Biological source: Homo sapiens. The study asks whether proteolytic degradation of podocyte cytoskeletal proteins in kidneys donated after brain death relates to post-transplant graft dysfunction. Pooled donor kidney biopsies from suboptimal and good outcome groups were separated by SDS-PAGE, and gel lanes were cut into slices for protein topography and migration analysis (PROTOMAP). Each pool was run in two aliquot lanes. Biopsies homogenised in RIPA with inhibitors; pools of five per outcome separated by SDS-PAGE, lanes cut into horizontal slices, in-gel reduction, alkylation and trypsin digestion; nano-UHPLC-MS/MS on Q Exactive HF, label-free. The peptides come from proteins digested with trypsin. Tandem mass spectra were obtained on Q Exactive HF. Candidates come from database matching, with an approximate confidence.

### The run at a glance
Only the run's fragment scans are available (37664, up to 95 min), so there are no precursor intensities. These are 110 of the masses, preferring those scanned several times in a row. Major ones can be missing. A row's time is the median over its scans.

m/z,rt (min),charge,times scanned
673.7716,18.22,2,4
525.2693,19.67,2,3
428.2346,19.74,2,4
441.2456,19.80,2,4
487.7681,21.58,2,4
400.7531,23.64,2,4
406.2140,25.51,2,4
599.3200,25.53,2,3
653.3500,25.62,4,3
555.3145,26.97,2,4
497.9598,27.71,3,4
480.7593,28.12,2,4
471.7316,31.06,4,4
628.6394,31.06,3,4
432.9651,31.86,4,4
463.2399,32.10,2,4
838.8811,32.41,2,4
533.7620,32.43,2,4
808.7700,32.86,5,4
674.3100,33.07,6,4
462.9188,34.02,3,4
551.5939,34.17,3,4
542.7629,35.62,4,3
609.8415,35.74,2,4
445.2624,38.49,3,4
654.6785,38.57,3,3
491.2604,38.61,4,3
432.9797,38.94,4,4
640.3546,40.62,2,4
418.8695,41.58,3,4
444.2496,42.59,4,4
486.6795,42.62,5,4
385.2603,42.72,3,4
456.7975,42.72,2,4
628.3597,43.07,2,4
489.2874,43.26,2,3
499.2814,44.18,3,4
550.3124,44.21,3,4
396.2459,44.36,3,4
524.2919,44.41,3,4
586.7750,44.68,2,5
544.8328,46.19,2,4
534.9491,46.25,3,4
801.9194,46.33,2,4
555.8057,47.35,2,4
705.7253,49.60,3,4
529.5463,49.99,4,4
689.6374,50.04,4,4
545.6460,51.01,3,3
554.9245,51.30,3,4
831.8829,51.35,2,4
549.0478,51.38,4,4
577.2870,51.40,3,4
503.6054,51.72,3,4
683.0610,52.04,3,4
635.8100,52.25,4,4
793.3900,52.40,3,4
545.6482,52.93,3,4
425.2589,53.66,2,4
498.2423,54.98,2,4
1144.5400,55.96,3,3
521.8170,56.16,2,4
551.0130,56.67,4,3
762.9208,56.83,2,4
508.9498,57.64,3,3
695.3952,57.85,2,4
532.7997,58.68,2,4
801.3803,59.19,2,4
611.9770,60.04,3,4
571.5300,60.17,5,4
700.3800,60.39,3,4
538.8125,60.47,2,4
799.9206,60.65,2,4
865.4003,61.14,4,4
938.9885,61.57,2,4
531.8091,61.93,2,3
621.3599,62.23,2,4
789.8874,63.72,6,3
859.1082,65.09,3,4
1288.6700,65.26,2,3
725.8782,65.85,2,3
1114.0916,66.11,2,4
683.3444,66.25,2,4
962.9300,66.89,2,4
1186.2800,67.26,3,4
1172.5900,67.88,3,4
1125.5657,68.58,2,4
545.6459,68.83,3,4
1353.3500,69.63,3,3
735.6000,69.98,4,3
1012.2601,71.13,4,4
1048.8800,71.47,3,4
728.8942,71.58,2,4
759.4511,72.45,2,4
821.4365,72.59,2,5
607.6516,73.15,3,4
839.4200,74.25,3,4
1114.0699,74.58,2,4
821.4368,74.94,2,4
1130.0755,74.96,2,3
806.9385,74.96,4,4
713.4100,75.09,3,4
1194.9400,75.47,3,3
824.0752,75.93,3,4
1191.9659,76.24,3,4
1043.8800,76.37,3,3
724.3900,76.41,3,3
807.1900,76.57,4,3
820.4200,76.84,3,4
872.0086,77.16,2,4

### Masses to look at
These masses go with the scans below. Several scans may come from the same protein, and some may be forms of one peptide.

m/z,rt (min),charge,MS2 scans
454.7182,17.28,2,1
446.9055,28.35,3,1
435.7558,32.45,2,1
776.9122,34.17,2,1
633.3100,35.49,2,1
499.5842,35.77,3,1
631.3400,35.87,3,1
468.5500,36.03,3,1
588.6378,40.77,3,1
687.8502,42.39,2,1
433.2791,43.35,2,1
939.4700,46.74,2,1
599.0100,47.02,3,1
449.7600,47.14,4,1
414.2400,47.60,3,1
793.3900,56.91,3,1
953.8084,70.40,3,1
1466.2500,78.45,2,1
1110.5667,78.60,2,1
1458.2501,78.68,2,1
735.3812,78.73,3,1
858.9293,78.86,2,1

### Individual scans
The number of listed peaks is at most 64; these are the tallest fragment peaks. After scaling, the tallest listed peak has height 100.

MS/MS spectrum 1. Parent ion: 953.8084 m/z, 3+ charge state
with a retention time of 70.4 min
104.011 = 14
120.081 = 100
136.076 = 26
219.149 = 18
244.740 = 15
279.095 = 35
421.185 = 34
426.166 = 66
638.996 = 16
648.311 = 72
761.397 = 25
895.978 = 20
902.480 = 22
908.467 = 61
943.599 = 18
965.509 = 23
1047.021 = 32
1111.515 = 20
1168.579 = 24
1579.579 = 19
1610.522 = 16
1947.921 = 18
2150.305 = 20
Interpreted peaks: y3+ 421.19; y6+ 648.31; y7+ 761.40; y8+ 908.47; y17++ 965.51; y18++ 1047.02; b2+ 279.10; b3+ 426.17; F immonium 120.08; Y immonium 136.08
Candidate sequences:
1. YDFVLEYPRPVMPNMVFIGGINC[+57.0215]K - high, 90%
From: UDP-glucuronosyltransferase 1A6 (UGT1A6, P19224)

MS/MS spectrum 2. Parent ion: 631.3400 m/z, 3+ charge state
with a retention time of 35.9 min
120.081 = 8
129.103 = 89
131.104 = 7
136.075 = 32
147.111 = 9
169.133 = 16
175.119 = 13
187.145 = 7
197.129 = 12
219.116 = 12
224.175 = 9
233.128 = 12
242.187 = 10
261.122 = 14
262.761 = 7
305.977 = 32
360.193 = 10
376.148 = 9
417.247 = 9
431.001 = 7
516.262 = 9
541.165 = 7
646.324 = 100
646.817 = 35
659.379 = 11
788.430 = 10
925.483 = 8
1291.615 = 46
Interpreted peaks: y1+ 175.12; y5+ 659.38; y6+ 788.43; y8++ 516.26; y10+ 1291.62; y10++ 646.32; b2+ 242.19; b2-H2O+ 224.18; int(PV-CO) 169.13; int(PV) 197.13; int(YP-CO) 233.13; int(YP) 261.12; int(YPV) 360.19; Y immonium 136.08
Candidate sequences:
1. KIYPVPYDQEELKNR - high, 90%
From: UDP-glucuronosyltransferase 1A6 (UGT1A6, P19224)

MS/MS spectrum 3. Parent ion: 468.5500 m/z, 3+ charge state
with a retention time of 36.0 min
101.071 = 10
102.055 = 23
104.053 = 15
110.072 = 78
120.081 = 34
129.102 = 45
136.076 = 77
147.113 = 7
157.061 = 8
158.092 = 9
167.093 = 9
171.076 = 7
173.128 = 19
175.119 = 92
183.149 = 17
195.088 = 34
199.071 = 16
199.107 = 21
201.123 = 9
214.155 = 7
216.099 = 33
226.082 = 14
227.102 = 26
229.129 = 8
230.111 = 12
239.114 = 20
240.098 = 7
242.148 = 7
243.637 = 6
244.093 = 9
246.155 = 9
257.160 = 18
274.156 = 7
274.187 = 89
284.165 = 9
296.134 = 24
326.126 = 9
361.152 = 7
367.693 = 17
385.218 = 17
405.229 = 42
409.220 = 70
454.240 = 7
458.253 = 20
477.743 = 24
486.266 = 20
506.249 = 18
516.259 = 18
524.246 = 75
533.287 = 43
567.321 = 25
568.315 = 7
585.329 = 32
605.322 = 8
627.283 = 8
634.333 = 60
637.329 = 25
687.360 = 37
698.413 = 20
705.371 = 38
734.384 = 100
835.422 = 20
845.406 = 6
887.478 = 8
Interpreted peaks: y1+ 175.12; y2+ 246.16; y3+ 409.22; y4+ 524.25; y5+ 637.33; y6+ 734.38; y6++ 367.69; y7+ 835.42; b2+ 244.09; y1-NH3+ 158.09; y2-NH3+ 229.13; y8-H2O++ 477.74; y9-H2O++ 506.25; b2-H2O+ 226.08; a2+ 216.10; int(GH-CO) 167.09; int(GH) 195.09; int(TP) 199.11; int(HT) 239.11; int(GHT) 296.13; int(MGH) 326.13; E immonium 102.06; M immonium 104.05; H immonium 110.07; Y immonium 136.08
Candidate sequences:
1. NEMGHTPLDYAR - very high, 99%
From: Mitochondrial disaggregase (CLPB, Q9H078)

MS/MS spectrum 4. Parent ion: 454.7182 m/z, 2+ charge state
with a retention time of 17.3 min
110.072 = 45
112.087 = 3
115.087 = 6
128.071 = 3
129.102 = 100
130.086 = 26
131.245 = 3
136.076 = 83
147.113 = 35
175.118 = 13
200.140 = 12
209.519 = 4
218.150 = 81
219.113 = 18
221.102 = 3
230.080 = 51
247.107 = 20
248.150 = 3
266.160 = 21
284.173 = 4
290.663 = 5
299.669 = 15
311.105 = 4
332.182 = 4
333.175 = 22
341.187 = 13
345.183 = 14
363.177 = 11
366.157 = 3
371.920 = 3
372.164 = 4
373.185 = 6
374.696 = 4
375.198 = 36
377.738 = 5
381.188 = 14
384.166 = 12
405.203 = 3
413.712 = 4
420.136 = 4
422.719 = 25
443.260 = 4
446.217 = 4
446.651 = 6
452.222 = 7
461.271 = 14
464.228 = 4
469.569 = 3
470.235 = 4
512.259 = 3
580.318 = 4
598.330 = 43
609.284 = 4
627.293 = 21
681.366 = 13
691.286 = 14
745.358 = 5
Interpreted peaks: y1+ 147.11; y2+ 218.15; y3+ 333.18; y4+ 461.27; y5+ 598.33; y5++ 299.67; y6+ 745.36; y6++ 373.19; b2+ 311.11; b5+ 691.29; y1-H2O+ 129.10; y1-NH3+ 130.09; y2-H2O+ 200.14; y4-H2O+ 443.26; y5-H2O+ 580.32; y5-H2O++ 290.66; y6-CH4SO+ 681.37; y6-CH4SO++ 341.19; b2-CH4SO+ 247.11; b3-CH4SO+ 384.17; b4-CH4SO+ 512.26; b5-CH4SO+ 627.29; precursor-CH4SO++ 422.72; int(HK) 266.16; int(HKD) 381.19; int(HKDA) 452.22; H immonium 110.07; Y immonium 136.08
Candidate sequences:
1. YM[+15.9949]HKDAK - very high, 99%
From: Mitochondrial disaggregase (CLPB, Q9H078)

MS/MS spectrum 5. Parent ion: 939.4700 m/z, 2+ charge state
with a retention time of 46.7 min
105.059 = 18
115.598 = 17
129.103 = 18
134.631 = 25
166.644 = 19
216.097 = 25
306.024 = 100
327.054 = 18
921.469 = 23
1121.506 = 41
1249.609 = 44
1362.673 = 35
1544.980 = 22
Interpreted peaks: y9+ 1121.51; y10+ 1249.61; y11+ 1362.67; b2+ 216.10
Candidate sequences:
1. NTSNVIKEESELVEMR - high, 90%
From: Fucose-1-phosphate guanylyltransferase (FPGT, O14772)

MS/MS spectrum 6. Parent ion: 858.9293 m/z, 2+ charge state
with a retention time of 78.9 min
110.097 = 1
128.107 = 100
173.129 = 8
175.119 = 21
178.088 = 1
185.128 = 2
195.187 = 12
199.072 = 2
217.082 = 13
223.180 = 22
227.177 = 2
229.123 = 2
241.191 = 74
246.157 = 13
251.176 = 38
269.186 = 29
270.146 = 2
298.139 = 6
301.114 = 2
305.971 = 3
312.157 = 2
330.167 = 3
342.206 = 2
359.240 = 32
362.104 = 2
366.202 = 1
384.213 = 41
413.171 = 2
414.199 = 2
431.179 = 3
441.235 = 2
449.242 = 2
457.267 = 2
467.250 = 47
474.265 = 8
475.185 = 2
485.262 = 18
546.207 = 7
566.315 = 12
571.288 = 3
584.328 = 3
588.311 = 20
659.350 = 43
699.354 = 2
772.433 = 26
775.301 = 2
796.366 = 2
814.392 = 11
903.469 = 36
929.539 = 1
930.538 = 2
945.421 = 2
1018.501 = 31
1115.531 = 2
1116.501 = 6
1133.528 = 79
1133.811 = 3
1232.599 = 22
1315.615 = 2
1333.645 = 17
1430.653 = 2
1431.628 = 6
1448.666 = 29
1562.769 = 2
Interpreted peaks: y1+ 175.12; y2+ 246.16; y3+ 359.24; y4+ 474.27; y5+ 588.31; y6+ 659.35; y7+ 772.43; y8+ 903.47; y9+ 1018.50; y10+ 1133.53; y11+ 1232.60; y12+ 1333.65; y13+ 1448.67; b2+ 269.19; b3+ 384.21; b4+ 485.26; b5+ 584.33; b6+ 699.35; b7+ 814.39; b8+ 945.42; y5-NH3+ 571.29; y10-H2O+ 1115.53; y10-NH3+ 1116.50; y12-H2O+ 1315.62; y13-H2O+ 1430.65; y13-NH3+ 1431.63; b2-H2O+ 251.18; b3-H2O+ 366.20; b4-H2O+ 467.25; b5-H2O+ 566.32; b7-H2O+ 796.37; a1+ 128.11; a2+ 241.19; a4+ 457.27; int(LA) 185.13; int(DT-H2O) 199.07; int(DT) 217.08; int(AND) 301.11; int(LDT-H2O) 312.16; int(LDT) 330.17; int(DDM) 362.10; int(LAND) 414.20; int(DTVD) 431.18; int(DDML) 475.19
Candidate sequences:
1. [+42.0106]-LLDTVDDMLANDIAR - moderate, 80%
From: EH domain-containing protein 1 (EHD1, Q9H4M9), if the peptide is right

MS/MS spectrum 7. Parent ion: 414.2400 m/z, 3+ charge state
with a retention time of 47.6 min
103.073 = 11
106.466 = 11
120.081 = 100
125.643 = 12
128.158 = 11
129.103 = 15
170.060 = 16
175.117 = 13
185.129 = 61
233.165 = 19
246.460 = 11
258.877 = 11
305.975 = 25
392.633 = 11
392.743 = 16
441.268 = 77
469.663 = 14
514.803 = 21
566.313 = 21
Interpreted peaks: no ion series assigned
Candidate sequences: unidentified

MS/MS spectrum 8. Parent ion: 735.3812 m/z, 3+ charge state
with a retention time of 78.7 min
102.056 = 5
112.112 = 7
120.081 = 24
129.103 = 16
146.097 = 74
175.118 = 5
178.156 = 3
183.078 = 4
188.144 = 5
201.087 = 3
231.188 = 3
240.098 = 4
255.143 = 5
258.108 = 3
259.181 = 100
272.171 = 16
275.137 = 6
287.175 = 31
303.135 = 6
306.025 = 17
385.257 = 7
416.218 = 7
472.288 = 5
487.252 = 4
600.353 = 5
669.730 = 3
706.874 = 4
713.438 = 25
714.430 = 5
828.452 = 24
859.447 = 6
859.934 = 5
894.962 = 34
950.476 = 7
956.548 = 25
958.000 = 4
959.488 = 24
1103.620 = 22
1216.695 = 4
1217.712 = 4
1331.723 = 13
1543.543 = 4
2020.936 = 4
Interpreted peaks: y1+ 175.12; y2+ 272.17; y3+ 385.26; y4+ 472.29; y5+ 600.35; y6+ 713.44; y7+ 828.45; y8+ 956.55; y9+ 1103.62; y10+ 1216.70; y11+ 1331.72; y14++ 859.45; y15++ 894.96; y16++ 959.49; b2+ 287.18; b3+ 416.22; b4+ 487.25; y2-NH3+ 255.14; y16-H2O++ 950.48; a1+ 112.11; a2+ 259.18; int(EA-H2O) 183.08; int(EA) 201.09; int(EQ-H2O) 240.10; int(EQ) 258.11; E immonium 102.06; F immonium 120.08
Candidate sequences:
1. [+26.0157]-LFEAEEQDLFKDIQSLPR - moderate, 80%
From: EH domain-containing protein 1 (EHD1, Q9H4M9), if the peptide is right

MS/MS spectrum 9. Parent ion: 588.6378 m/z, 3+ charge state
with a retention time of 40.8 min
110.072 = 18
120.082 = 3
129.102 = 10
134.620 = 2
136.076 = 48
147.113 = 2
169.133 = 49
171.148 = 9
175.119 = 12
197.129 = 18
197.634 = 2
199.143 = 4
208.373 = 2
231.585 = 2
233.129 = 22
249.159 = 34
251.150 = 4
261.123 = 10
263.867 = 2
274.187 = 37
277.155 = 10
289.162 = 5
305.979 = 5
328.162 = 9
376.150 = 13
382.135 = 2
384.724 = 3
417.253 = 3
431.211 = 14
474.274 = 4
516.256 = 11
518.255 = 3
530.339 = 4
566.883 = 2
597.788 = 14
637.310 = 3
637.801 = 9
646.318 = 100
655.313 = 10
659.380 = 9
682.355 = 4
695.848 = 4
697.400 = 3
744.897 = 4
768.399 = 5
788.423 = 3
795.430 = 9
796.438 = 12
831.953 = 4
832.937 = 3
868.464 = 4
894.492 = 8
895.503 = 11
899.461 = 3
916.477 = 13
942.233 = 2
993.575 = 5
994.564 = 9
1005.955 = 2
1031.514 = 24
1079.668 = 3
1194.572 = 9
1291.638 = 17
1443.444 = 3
Compared with scan 2, the neutral mass is about 128.11 Da lighter. Shared peaks include scan 2's y1+, y5+, y6+, y8++, y10+ and y10++.
Interpreted peaks: y1+ 175.12; y2+ 289.16; y3+ 417.25; y4+ 530.34; y5+ 659.38; y6+ 788.42; y7+ 916.48; y8+ 1031.51; y8++ 516.26; y9+ 1194.57; y9++ 597.79; y10+ 1291.64; y10++ 646.32; y11++ 695.85; b2+ 277.16; y7-NH3+ 899.46; y10-H2O++ 637.31; y10-NH3++ 637.80; a2+ 249.16; int(YP-CO) 233.13; int(YP) 261.12; int(PYD) 376.15; Y immonium 136.08
Candidate sequences:
1. IYPVPYDQEELKNR - very high, 99%
From: UDP-glucuronosyltransferase 1A6 (UGT1A6, P19224)
Another precursor seems to contribute: VPEREALVVLHEDVR/3 at m/z 587.66, with b2+ 197.13; y2+ 274.19; y4+ 518.26; y5+ 655.31; b6+ 682.36; y6+ 768.40; b7+ 795.43; b9+ 993.58

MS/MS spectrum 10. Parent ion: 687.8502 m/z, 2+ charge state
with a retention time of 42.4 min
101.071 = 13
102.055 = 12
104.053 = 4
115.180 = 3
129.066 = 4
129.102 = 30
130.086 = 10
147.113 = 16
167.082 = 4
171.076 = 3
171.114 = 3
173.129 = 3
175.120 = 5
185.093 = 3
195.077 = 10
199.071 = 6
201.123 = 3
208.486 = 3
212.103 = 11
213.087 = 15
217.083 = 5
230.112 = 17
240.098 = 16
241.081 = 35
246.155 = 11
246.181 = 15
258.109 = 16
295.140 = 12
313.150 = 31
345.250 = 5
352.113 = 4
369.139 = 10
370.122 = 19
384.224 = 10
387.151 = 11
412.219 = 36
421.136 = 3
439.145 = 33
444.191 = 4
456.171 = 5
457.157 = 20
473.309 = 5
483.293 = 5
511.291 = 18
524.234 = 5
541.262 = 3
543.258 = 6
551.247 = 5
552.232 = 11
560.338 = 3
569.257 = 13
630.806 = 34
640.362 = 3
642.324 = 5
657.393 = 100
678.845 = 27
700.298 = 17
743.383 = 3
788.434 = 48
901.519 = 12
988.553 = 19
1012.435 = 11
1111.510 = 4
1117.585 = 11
Interpreted peaks: y1+ 147.11; y2+ 246.18; y3+ 345.25; y4+ 473.31; y5+ 560.34; y6+ 657.39; y7+ 788.43; y8+ 901.52; y9+ 988.55; y10+ 1117.59; b2+ 258.11; b3+ 387.15; y1-H2O+ 129.10; y1-NH3+ 130.09; y6-NH3+ 640.36; b2-H2O+ 240.10; b2-NH3+ 241.08; b3-H2O+ 369.14; b3-NH3+ 370.12; b4-H2O+ 456.17; b4-NH3+ 457.16; b5-H2O+ 569.26; b6-H2O+ 700.30; b9-H2O+ 1012.44; b10-H2O+ 1111.51; a1+ 101.07; a2+ 230.11; precursor-H2O++ 678.85; int(PS-H2O) 167.08; int(SL-CO) 173.13; int(PS) 185.09; int(ES-H2O) 199.07; int(SL) 201.12; int(ES) 217.08; int(PSQ-H2O) 295.14; int(PSQ) 313.15; int(PSQV) 412.22; int(MPSQ) 444.19; int(PSQVV) 511.29; E immonium 102.06; M immonium 104.05
Candidate sequences:
1. QEESLMPSQVVK - very high, 99%
From: EH domain-containing protein 1 (EHD1, Q9H4M9)

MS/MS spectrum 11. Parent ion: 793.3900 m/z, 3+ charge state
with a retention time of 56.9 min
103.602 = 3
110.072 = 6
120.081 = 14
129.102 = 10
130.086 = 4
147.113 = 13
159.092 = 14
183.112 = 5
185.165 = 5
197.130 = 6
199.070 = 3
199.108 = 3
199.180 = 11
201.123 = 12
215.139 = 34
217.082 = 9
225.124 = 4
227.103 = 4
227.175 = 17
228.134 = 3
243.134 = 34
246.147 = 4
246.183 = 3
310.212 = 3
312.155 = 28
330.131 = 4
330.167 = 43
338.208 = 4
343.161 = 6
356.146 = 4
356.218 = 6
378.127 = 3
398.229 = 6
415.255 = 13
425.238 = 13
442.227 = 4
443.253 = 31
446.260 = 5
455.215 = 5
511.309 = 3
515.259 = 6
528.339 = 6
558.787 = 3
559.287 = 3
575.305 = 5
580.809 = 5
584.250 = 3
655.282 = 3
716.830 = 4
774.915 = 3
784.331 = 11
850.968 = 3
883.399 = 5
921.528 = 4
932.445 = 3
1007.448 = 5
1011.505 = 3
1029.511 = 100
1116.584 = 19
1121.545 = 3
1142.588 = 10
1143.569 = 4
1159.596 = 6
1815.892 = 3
Interpreted peaks: y1+ 147.11; y9+ 1116.58; y9++ 558.79; y12++ 716.83; b2+ 243.13; b3+ 356.22; y1-H2O+ 129.10; y1-NH3+ 130.09; b2-H2O+ 225.12; b3-H2O+ 338.21; a2+ 215.14; int(VDD) 330.13; int(DDF) 378.13; F immonium 120.08; y9++ 13C 559.29
Candidate sequences:
1. EIILVDDFSNDPDDC[+57.0215]KQLIK with an M+1 precursor - moderate, 75%
2. EIILVDDFSN[+0.9840]DPDDC[+57.0215]KQLIK - very low, 5%
From: Polypeptide N-acetylgalactosaminyltransferase 14 (GALNT14, Q96FL9)

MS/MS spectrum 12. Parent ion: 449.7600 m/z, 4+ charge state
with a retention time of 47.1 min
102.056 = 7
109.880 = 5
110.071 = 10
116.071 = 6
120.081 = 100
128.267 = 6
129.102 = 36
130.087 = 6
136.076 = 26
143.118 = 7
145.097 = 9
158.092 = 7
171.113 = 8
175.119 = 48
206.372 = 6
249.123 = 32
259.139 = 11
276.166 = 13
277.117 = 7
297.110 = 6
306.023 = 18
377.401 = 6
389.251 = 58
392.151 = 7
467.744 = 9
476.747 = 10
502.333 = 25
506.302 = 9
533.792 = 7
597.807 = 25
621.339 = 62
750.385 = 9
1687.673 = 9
Interpreted peaks: y1+ 175.12; y2+ 276.17; y3+ 389.25; y4+ 502.33; b9++ 476.75; b11++ 597.81; y1-NH3+ 158.09; y2-NH3+ 259.14; b9-H2O++ 467.74; a2+ 145.10; E immonium 102.06; H immonium 110.07
Candidate sequences:
1. TAKEQGIHSLEVLITR with an M+1 precursor - high, 90%
From: a variant or close relative of Mitochondrial disaggregase (CLPB, Q9H078)

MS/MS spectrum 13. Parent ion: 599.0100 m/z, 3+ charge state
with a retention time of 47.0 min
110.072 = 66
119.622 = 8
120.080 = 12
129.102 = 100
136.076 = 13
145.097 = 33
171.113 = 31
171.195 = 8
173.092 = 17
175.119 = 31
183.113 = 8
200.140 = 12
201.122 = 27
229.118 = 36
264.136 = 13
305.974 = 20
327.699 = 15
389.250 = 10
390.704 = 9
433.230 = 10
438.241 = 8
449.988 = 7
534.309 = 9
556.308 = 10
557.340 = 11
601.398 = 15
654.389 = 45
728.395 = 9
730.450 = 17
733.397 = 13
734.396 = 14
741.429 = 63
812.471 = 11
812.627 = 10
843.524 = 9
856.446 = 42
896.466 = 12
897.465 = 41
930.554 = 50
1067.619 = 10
Interpreted peaks: y1+ 175.12; y3+ 389.25; y5+ 601.40; y6+ 730.45; y7+ 843.52; y8+ 930.55; y9+ 1067.62; y9++ 534.31; b2+ 173.09; b7+ 728.40; b8++ 433.23; a2+ 145.10; H immonium 110.07
Candidate sequences:
1. TAKEQGIHSLEVLITR - very high, 99%
From: a variant or close relative of Mitochondrial disaggregase (CLPB, Q9H078)
Another precursor seems to contribute: LDIDSPPITAR/2 at m/z 599.33, with b2+ 229.12; y5+ 557.34; y6+ 654.39; y7+ 741.43; y8+ 856.45

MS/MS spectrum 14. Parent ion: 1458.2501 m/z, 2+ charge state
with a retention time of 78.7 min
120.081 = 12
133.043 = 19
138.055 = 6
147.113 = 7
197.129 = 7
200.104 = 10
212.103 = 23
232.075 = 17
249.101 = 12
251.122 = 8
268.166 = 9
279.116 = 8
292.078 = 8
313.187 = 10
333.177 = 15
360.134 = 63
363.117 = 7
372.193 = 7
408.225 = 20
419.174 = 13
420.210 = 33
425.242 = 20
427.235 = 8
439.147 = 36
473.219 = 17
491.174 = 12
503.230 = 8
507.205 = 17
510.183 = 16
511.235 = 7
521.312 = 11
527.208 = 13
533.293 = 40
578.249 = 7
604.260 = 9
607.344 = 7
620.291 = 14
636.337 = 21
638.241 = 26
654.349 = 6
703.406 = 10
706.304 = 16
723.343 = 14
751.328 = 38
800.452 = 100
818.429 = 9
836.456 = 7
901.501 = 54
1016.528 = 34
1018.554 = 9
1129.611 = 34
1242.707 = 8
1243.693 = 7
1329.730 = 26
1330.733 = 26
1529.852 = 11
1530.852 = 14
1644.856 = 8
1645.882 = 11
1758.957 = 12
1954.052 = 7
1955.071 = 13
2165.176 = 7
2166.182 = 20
Interpreted peaks: y1+ 147.11; y3+ 333.18; y4+ 420.21; y5+ 533.29; y7+ 703.41; y8+ 800.45; y9+ 901.50; y10+ 1016.53; y11+ 1129.61; y13+ 1329.73; y15+ 1529.85; y21+ 2165.18; b2+ 279.12; b3+ 439.15; b4+ 510.18; b5+ 638.24; b6+ 751.33; a2+ 251.12; int(PV) 197.13; int(AQ) 200.10; int(PN) 212.10; int(C[+57.0215]A) 232.08; int(PGI) 268.17; int(MC[+57.0215]) 292.08; int(AQL) 313.19; int(C[+57.0215]AQ) 360.13; int(MC[+57.0215]A) 363.12; int(PNPV) 408.23; int(PVLD) 425.24; int(C[+57.0215]AQL) 473.22; int(MC[+57.0215]AQ) 491.17; int(PNPVL) 521.31; int(PNPVLD) 636.34; F immonium 120.08; C(cam) immonium 133.04; y13+ 13C 1330.73; y15+ 13C 1530.85
Candidate sequences:
1. FMC[+57.0215]AQLPNPVLDSISIIDTPGILSGEK - very high, 99%
From: EH domain-containing protein 1 (EHD1, Q9H4M9)

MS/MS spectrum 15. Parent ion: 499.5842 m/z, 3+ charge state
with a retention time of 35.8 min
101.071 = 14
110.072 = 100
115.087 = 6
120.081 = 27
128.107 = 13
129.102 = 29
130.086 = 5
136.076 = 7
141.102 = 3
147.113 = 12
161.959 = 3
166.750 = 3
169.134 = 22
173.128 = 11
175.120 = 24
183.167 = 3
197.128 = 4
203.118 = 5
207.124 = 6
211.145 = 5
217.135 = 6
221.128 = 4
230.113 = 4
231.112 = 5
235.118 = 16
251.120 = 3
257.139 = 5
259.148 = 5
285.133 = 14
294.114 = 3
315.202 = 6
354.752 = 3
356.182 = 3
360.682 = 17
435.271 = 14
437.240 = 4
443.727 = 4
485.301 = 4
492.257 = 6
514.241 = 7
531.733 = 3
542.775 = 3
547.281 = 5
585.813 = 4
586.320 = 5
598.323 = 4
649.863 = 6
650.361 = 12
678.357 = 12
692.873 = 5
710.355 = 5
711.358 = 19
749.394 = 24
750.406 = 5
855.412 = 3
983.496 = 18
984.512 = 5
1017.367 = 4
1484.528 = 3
Interpreted peaks: y1+ 175.12; y3+ 435.27; y5+ 678.36; y6+ 749.39; y7++ 443.73; y8+ 983.50; y8++ 492.26; b2+ 285.13; b4+ 514.24; b9++ 531.73; y9-H2O++ 547.28; a2+ 257.14; int(PH-CO) 207.12; int(TQ) 230.11; int(PH) 235.12; Q immonium 101.07; H immonium 110.07; F immonium 120.08
Candidate sequences:
1. HFTQPHAQDFLR - very high, 99%
From: Malonate--CoA ligase ACSF3, mitochondrial (ACSF3, Q4G176)

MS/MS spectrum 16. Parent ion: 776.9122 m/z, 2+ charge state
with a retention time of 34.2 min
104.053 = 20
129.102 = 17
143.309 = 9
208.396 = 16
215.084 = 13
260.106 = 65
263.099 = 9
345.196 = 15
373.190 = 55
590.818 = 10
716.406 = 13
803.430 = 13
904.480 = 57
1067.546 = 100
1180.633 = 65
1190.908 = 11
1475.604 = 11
Interpreted peaks: y7+ 716.41; y8+ 803.43; y9+ 904.48; y10+ 1067.55; y11+ 1180.63; y11++ 590.82; b3+ 260.11; b4+ 373.19; y1-H2O+ 129.10; a4+ 345.20; M immonium 104.05
Candidate sequences:
1. GAMIIYTSGTTGRPK - high, 90%
From: Malonate--CoA ligase ACSF3, mitochondrial (ACSF3, Q4G176)

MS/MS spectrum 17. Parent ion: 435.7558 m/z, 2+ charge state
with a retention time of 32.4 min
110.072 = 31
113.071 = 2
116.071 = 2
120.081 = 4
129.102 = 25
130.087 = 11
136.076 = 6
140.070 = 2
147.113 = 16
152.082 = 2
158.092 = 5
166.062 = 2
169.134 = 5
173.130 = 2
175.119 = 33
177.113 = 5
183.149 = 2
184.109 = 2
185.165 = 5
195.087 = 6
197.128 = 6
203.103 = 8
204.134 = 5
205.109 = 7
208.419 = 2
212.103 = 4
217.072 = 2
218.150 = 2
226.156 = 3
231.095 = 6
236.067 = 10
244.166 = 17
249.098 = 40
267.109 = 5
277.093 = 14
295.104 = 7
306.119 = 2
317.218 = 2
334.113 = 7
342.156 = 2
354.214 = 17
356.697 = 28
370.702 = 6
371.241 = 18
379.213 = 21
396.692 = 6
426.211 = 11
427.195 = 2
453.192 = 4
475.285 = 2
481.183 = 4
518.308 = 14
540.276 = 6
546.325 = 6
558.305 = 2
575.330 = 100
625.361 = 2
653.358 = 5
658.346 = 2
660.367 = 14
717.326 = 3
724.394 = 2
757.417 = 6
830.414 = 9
Interpreted peaks: y1+ 147.11; y2+ 204.13; y3+ 317.22; y5+ 475.29; y6+ 546.33; y7+ 660.37; y8+ 757.42; y8++ 379.21; b8+ 724.39; y1-H2O+ 129.10; y1-NH3+ 130.09; y8-NH3++ 370.70; a2+ 183.15
Candidate sequences:
1. LPNASALGK - very high, 99%
From: Fucose-1-phosphate guanylyltransferase (FPGT, O14772)

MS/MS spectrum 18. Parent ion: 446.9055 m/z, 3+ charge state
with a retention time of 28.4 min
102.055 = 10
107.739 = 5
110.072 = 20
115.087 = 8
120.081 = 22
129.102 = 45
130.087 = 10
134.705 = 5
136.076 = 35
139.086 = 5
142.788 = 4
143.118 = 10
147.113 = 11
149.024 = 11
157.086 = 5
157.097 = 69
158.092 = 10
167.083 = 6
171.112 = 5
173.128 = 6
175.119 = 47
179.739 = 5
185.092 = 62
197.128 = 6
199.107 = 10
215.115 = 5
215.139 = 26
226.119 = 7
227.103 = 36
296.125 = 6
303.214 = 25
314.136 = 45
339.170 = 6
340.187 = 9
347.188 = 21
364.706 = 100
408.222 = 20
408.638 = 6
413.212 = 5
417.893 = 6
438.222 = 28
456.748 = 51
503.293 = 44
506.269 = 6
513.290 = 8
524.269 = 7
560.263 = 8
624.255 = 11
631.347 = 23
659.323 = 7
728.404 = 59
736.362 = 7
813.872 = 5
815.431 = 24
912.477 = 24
Interpreted peaks: y1+ 175.12; y2+ 303.21; y4+ 503.29; y5+ 631.35; y6+ 728.40; y6++ 364.71; y7+ 815.43; y7++ 408.22; y8++ 456.75; y9++ 513.29; y11+++ 417.89; b2+ 185.09; b3+ 314.14; b5+ 524.27; y1-NH3+ 158.09; b2-H2O+ 167.08; b3-H2O+ 296.13; a2+ 157.10; int(PE-CO) 199.11; int(PQ) 226.12; int(PE) 227.10; int(PEL) 340.19; E immonium 102.06
Candidate sequences:
1. SPELPSPQAEKR - very high, 99%
From: Mitochondrial disaggregase (CLPB, Q9H078)

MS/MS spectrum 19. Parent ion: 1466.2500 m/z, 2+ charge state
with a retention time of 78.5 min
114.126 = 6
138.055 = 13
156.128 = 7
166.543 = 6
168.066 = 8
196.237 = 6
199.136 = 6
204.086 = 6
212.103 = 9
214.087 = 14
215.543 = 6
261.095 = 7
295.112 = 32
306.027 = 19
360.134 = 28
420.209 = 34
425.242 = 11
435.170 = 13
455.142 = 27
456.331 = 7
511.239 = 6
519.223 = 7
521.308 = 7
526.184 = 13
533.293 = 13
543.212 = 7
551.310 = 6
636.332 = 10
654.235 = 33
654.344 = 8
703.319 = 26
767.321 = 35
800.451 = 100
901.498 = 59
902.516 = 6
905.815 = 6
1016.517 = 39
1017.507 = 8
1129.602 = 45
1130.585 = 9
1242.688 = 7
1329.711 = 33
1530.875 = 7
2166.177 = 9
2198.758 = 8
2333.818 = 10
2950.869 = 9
Relative to scan 14, this peptide measures about 16.00 Da heavier. Recurring here: scan 14's y4+, y5+, y8+, y9+, y10+, y11+ and y13+. Shifted by that mass: scan 14's b2+ to 295.11, b3+ to 455.14, b4+ to 526.18, b5+ to 654.24, b6+ to 767.32.
Interpreted peaks: y4+ 420.21; y5+ 533.29; y8+ 800.45; y9+ 901.50; y10+ 1016.52; y11+ 1129.60; y12+ 1242.69; y13+ 1329.71; b2+ 295.11; b3+ 455.14; b4+ 526.18; b5+ 654.24; b6+ 767.32; b6-CH4SO+ 703.32; int(PN) 212.10; int(C[+57.0215]AQ) 360.13; int(PVLD) 425.24; int(PNPVL) 521.31; int(PNPVLD) 636.33
Candidate sequences:
1. FM[+15.9949]C[+57.0215]AQLPNPVLDSISIIDTPGILSGEK - very high, 99%
From: EH domain-containing protein 1 (EHD1, Q9H4M9)

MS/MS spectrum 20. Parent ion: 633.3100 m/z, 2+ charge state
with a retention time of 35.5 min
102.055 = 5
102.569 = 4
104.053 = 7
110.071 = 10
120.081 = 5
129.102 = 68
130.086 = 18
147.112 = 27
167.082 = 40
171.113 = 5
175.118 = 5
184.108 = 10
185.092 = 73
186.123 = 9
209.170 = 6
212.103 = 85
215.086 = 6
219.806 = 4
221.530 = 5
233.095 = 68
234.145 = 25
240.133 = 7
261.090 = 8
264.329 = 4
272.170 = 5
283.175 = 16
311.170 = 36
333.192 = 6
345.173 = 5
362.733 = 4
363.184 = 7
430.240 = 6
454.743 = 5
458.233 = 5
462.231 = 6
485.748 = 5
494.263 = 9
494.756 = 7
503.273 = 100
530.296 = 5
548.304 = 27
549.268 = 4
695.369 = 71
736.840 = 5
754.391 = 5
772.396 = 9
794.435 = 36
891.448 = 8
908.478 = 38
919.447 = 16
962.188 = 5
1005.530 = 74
Interpreted peaks: y1+ 147.11; y2+ 234.15; y3+ 363.18; y5+ 548.30; y6+ 695.37; y7+ 794.44; y8+ 908.48; y8++ 454.74; y9+ 1005.53; y9++ 503.27; b2+ 261.09; y1-H2O+ 129.10; y1-NH3+ 130.09; y3-H2O+ 345.17; y5-H2O+ 530.30; y8-NH3+ 891.45; y9-H2O++ 494.26; y9-NH3++ 494.76; a1+ 102.06; a2+ 233.10; int(PN-CO) 184.11; int(GK) 186.12; int(PN) 212.10; int(PNV) 311.17; int(FGK) 333.19; int(FGKE) 462.23; M immonium 104.05; F immonium 120.08
Candidate sequences:
1. EMPNVFGKESK - high, 90%
From: EH domain-containing protein 1 (EHD1, Q9H4M9)

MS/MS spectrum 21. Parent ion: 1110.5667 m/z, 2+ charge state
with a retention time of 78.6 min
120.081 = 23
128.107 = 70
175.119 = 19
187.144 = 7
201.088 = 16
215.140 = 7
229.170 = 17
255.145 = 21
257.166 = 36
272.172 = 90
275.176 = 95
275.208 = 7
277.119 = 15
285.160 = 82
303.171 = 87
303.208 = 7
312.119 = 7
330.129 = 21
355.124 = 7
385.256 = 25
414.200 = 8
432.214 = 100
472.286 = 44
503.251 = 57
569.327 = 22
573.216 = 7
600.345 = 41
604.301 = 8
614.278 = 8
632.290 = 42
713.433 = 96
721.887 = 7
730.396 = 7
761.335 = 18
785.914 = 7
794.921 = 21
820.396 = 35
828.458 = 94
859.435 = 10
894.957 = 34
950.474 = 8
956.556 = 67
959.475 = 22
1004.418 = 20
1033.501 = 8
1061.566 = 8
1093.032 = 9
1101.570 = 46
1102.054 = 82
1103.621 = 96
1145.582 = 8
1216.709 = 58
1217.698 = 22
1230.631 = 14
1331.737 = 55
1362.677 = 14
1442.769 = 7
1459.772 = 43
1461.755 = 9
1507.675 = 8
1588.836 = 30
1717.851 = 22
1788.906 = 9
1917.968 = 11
Interpreted peaks: y1+ 175.12; y2+ 272.17; y3+ 385.26; y4+ 472.29; y5+ 600.35; y6+ 713.43; y7+ 828.46; y8+ 956.56; y9+ 1103.62; y10+ 1216.71; y11+ 1331.74; y12+ 1459.77; y12++ 730.40; y13+ 1588.84; y13++ 794.92; y14+ 1717.85; y14++ 859.44; y15+ 1788.91; y15++ 894.96; y16+ 1917.97; y16++ 959.48; b2+ 303.17; b3+ 432.21; b4+ 503.25; b5+ 632.29; b6+ 761.34; b8+ 1004.42; b12+ 1507.68; y2-NH3+ 255.15; y12-NH3+ 1442.77; y12-NH3++ 721.89; y13-H2O++ 785.91; y16-H2O++ 950.47; b2-H2O+ 285.16; b3-H2O+ 414.20; b5-H2O+ 614.28; a1+ 128.11; a2+ 275.18; a5+ 604.30; precursor-H2O++ 1101.57; precursor-NH3++ 1102.05; int(EA) 201.09; int(FE) 277.12; int(EAE-H2O) 312.12; int(EAE) 330.13; F immonium 120.08
Candidate sequences:
1. [+42.0106]-LFEAEEQDLFKDIQSLPR - high, 85%
From: EH domain-containing protein 1 (EHD1, Q9H4M9)

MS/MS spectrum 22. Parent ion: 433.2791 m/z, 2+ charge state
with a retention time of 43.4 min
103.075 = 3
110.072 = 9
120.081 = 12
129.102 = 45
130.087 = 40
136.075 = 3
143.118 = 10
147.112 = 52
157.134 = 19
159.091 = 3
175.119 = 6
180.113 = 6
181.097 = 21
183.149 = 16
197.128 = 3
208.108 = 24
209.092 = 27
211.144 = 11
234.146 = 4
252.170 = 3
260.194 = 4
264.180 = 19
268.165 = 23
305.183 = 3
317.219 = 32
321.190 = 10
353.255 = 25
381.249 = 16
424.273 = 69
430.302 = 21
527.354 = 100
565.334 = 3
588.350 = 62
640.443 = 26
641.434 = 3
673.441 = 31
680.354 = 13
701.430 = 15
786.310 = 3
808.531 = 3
Interpreted peaks: y1+ 147.11; y2+ 260.19; y3+ 317.22; y4+ 430.30; y5+ 527.35; y5++ 264.18; y6+ 640.44; y1-H2O+ 129.10; y1-NH3+ 130.09; b2-H2O+ 208.11; b2-NH3+ 209.09; b3-H2O+ 321.19; b6-H2O+ 588.35; b7-H2O+ 701.43; precursor-H2O++ 424.27; int(PL-CO) 183.15; int(PL) 211.14; int(PLG) 268.17; int(LPLG) 381.25
Candidate sequences:
1. QPLPLGIK - very high, 98%
From: Paralemmin-1 (PALM, O75781) (or a close relative)

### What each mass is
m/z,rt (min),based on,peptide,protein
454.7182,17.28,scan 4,YM[+15.9949]HKDAK,CLPB
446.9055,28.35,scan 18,SPELPSPQAEKR,CLPB
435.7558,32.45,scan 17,LPNASALGK,FPGT
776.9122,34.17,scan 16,GAMIIYTSGTTGRPK,ACSF3
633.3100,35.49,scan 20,EMPNVFGKESK,EHD1
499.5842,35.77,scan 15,HFTQPHAQDFLR,ACSF3
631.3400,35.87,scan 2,KIYPVPYDQEELKNR,UGT1A6
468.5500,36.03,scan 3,NEMGHTPLDYAR,CLPB
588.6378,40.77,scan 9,IYPVPYDQEELKNR,UGT1A6
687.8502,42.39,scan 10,QEESLMPSQVVK,EHD1
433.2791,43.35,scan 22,QPLPLGIK,PALM (or a close relative)
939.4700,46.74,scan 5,NTSNVIKEESELVEMR,FPGT
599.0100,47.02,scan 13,TAKEQGIHSLEVLITR,a variant or close relative of CLPB
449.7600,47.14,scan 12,TAKEQGIHSLEVLITR with an M+1 precursor,a variant or close relative of CLPB
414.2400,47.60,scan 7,unassigned,-
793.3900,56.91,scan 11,EIILVDDFSNDPDDC[+57.0215]KQLIK with an M+1 precursor (uncertain),GALNT14
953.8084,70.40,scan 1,YDFVLEYPRPVMPNMVFIGGINC[+57.0215]K,UGT1A6
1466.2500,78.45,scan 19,FM[+15.9949]C[+57.0215]AQLPNPVLDSISIIDTPGILSGEK,EHD1
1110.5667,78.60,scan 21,[+42.0106]-LFEAEEQDLFKDIQSLPR,EHD1
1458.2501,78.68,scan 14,FMC[+57.0215]AQLPNPVLDSISIIDTPGILSGEK,EHD1
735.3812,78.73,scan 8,[+26.0157]-LFEAEEQDLFKDIQSLPR (uncertain),"EHD1, if the peptide is right"
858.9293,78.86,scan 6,[+42.0106]-LLDTVDDMLANDIAR (uncertain),"EHD1, if the peptide is right"

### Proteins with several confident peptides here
- Scans 1, 2 and 9: 3 peptides of UDP-glucuronosyltransferase 1A6 (UGT1A6, P19224). These scans cover residues 76-90 and 257-280 of its 532 residues.
- Scans 3, 4, 12, 13 and 18: 4 peptides of Mitochondrial disaggregase (CLPB, Q9H078) or of its close relatives.
- Scans 5 and 17: 2 peptides of Fucose-1-phosphate guanylyltransferase (FPGT, O14772). These scans cover residues 134-142 and 332-347 of its 607 residues.
- Scans 10, 14, 19, 20 and 21: 4 peptides of EH domain-containing protein 1 (EHD1, Q9H4M9). These scans cover residues 136-162, 270-287, 317-327 and 399-410 of its 534 residues. Scans 6 and 8 may belong here too.
- Scans 15 and 16: 2 peptides of Malonate--CoA ligase ACSF3, mitochondrial (ACSF3, Q4G176). These scans cover residues 196-210 and 307-318 of its 576 residues.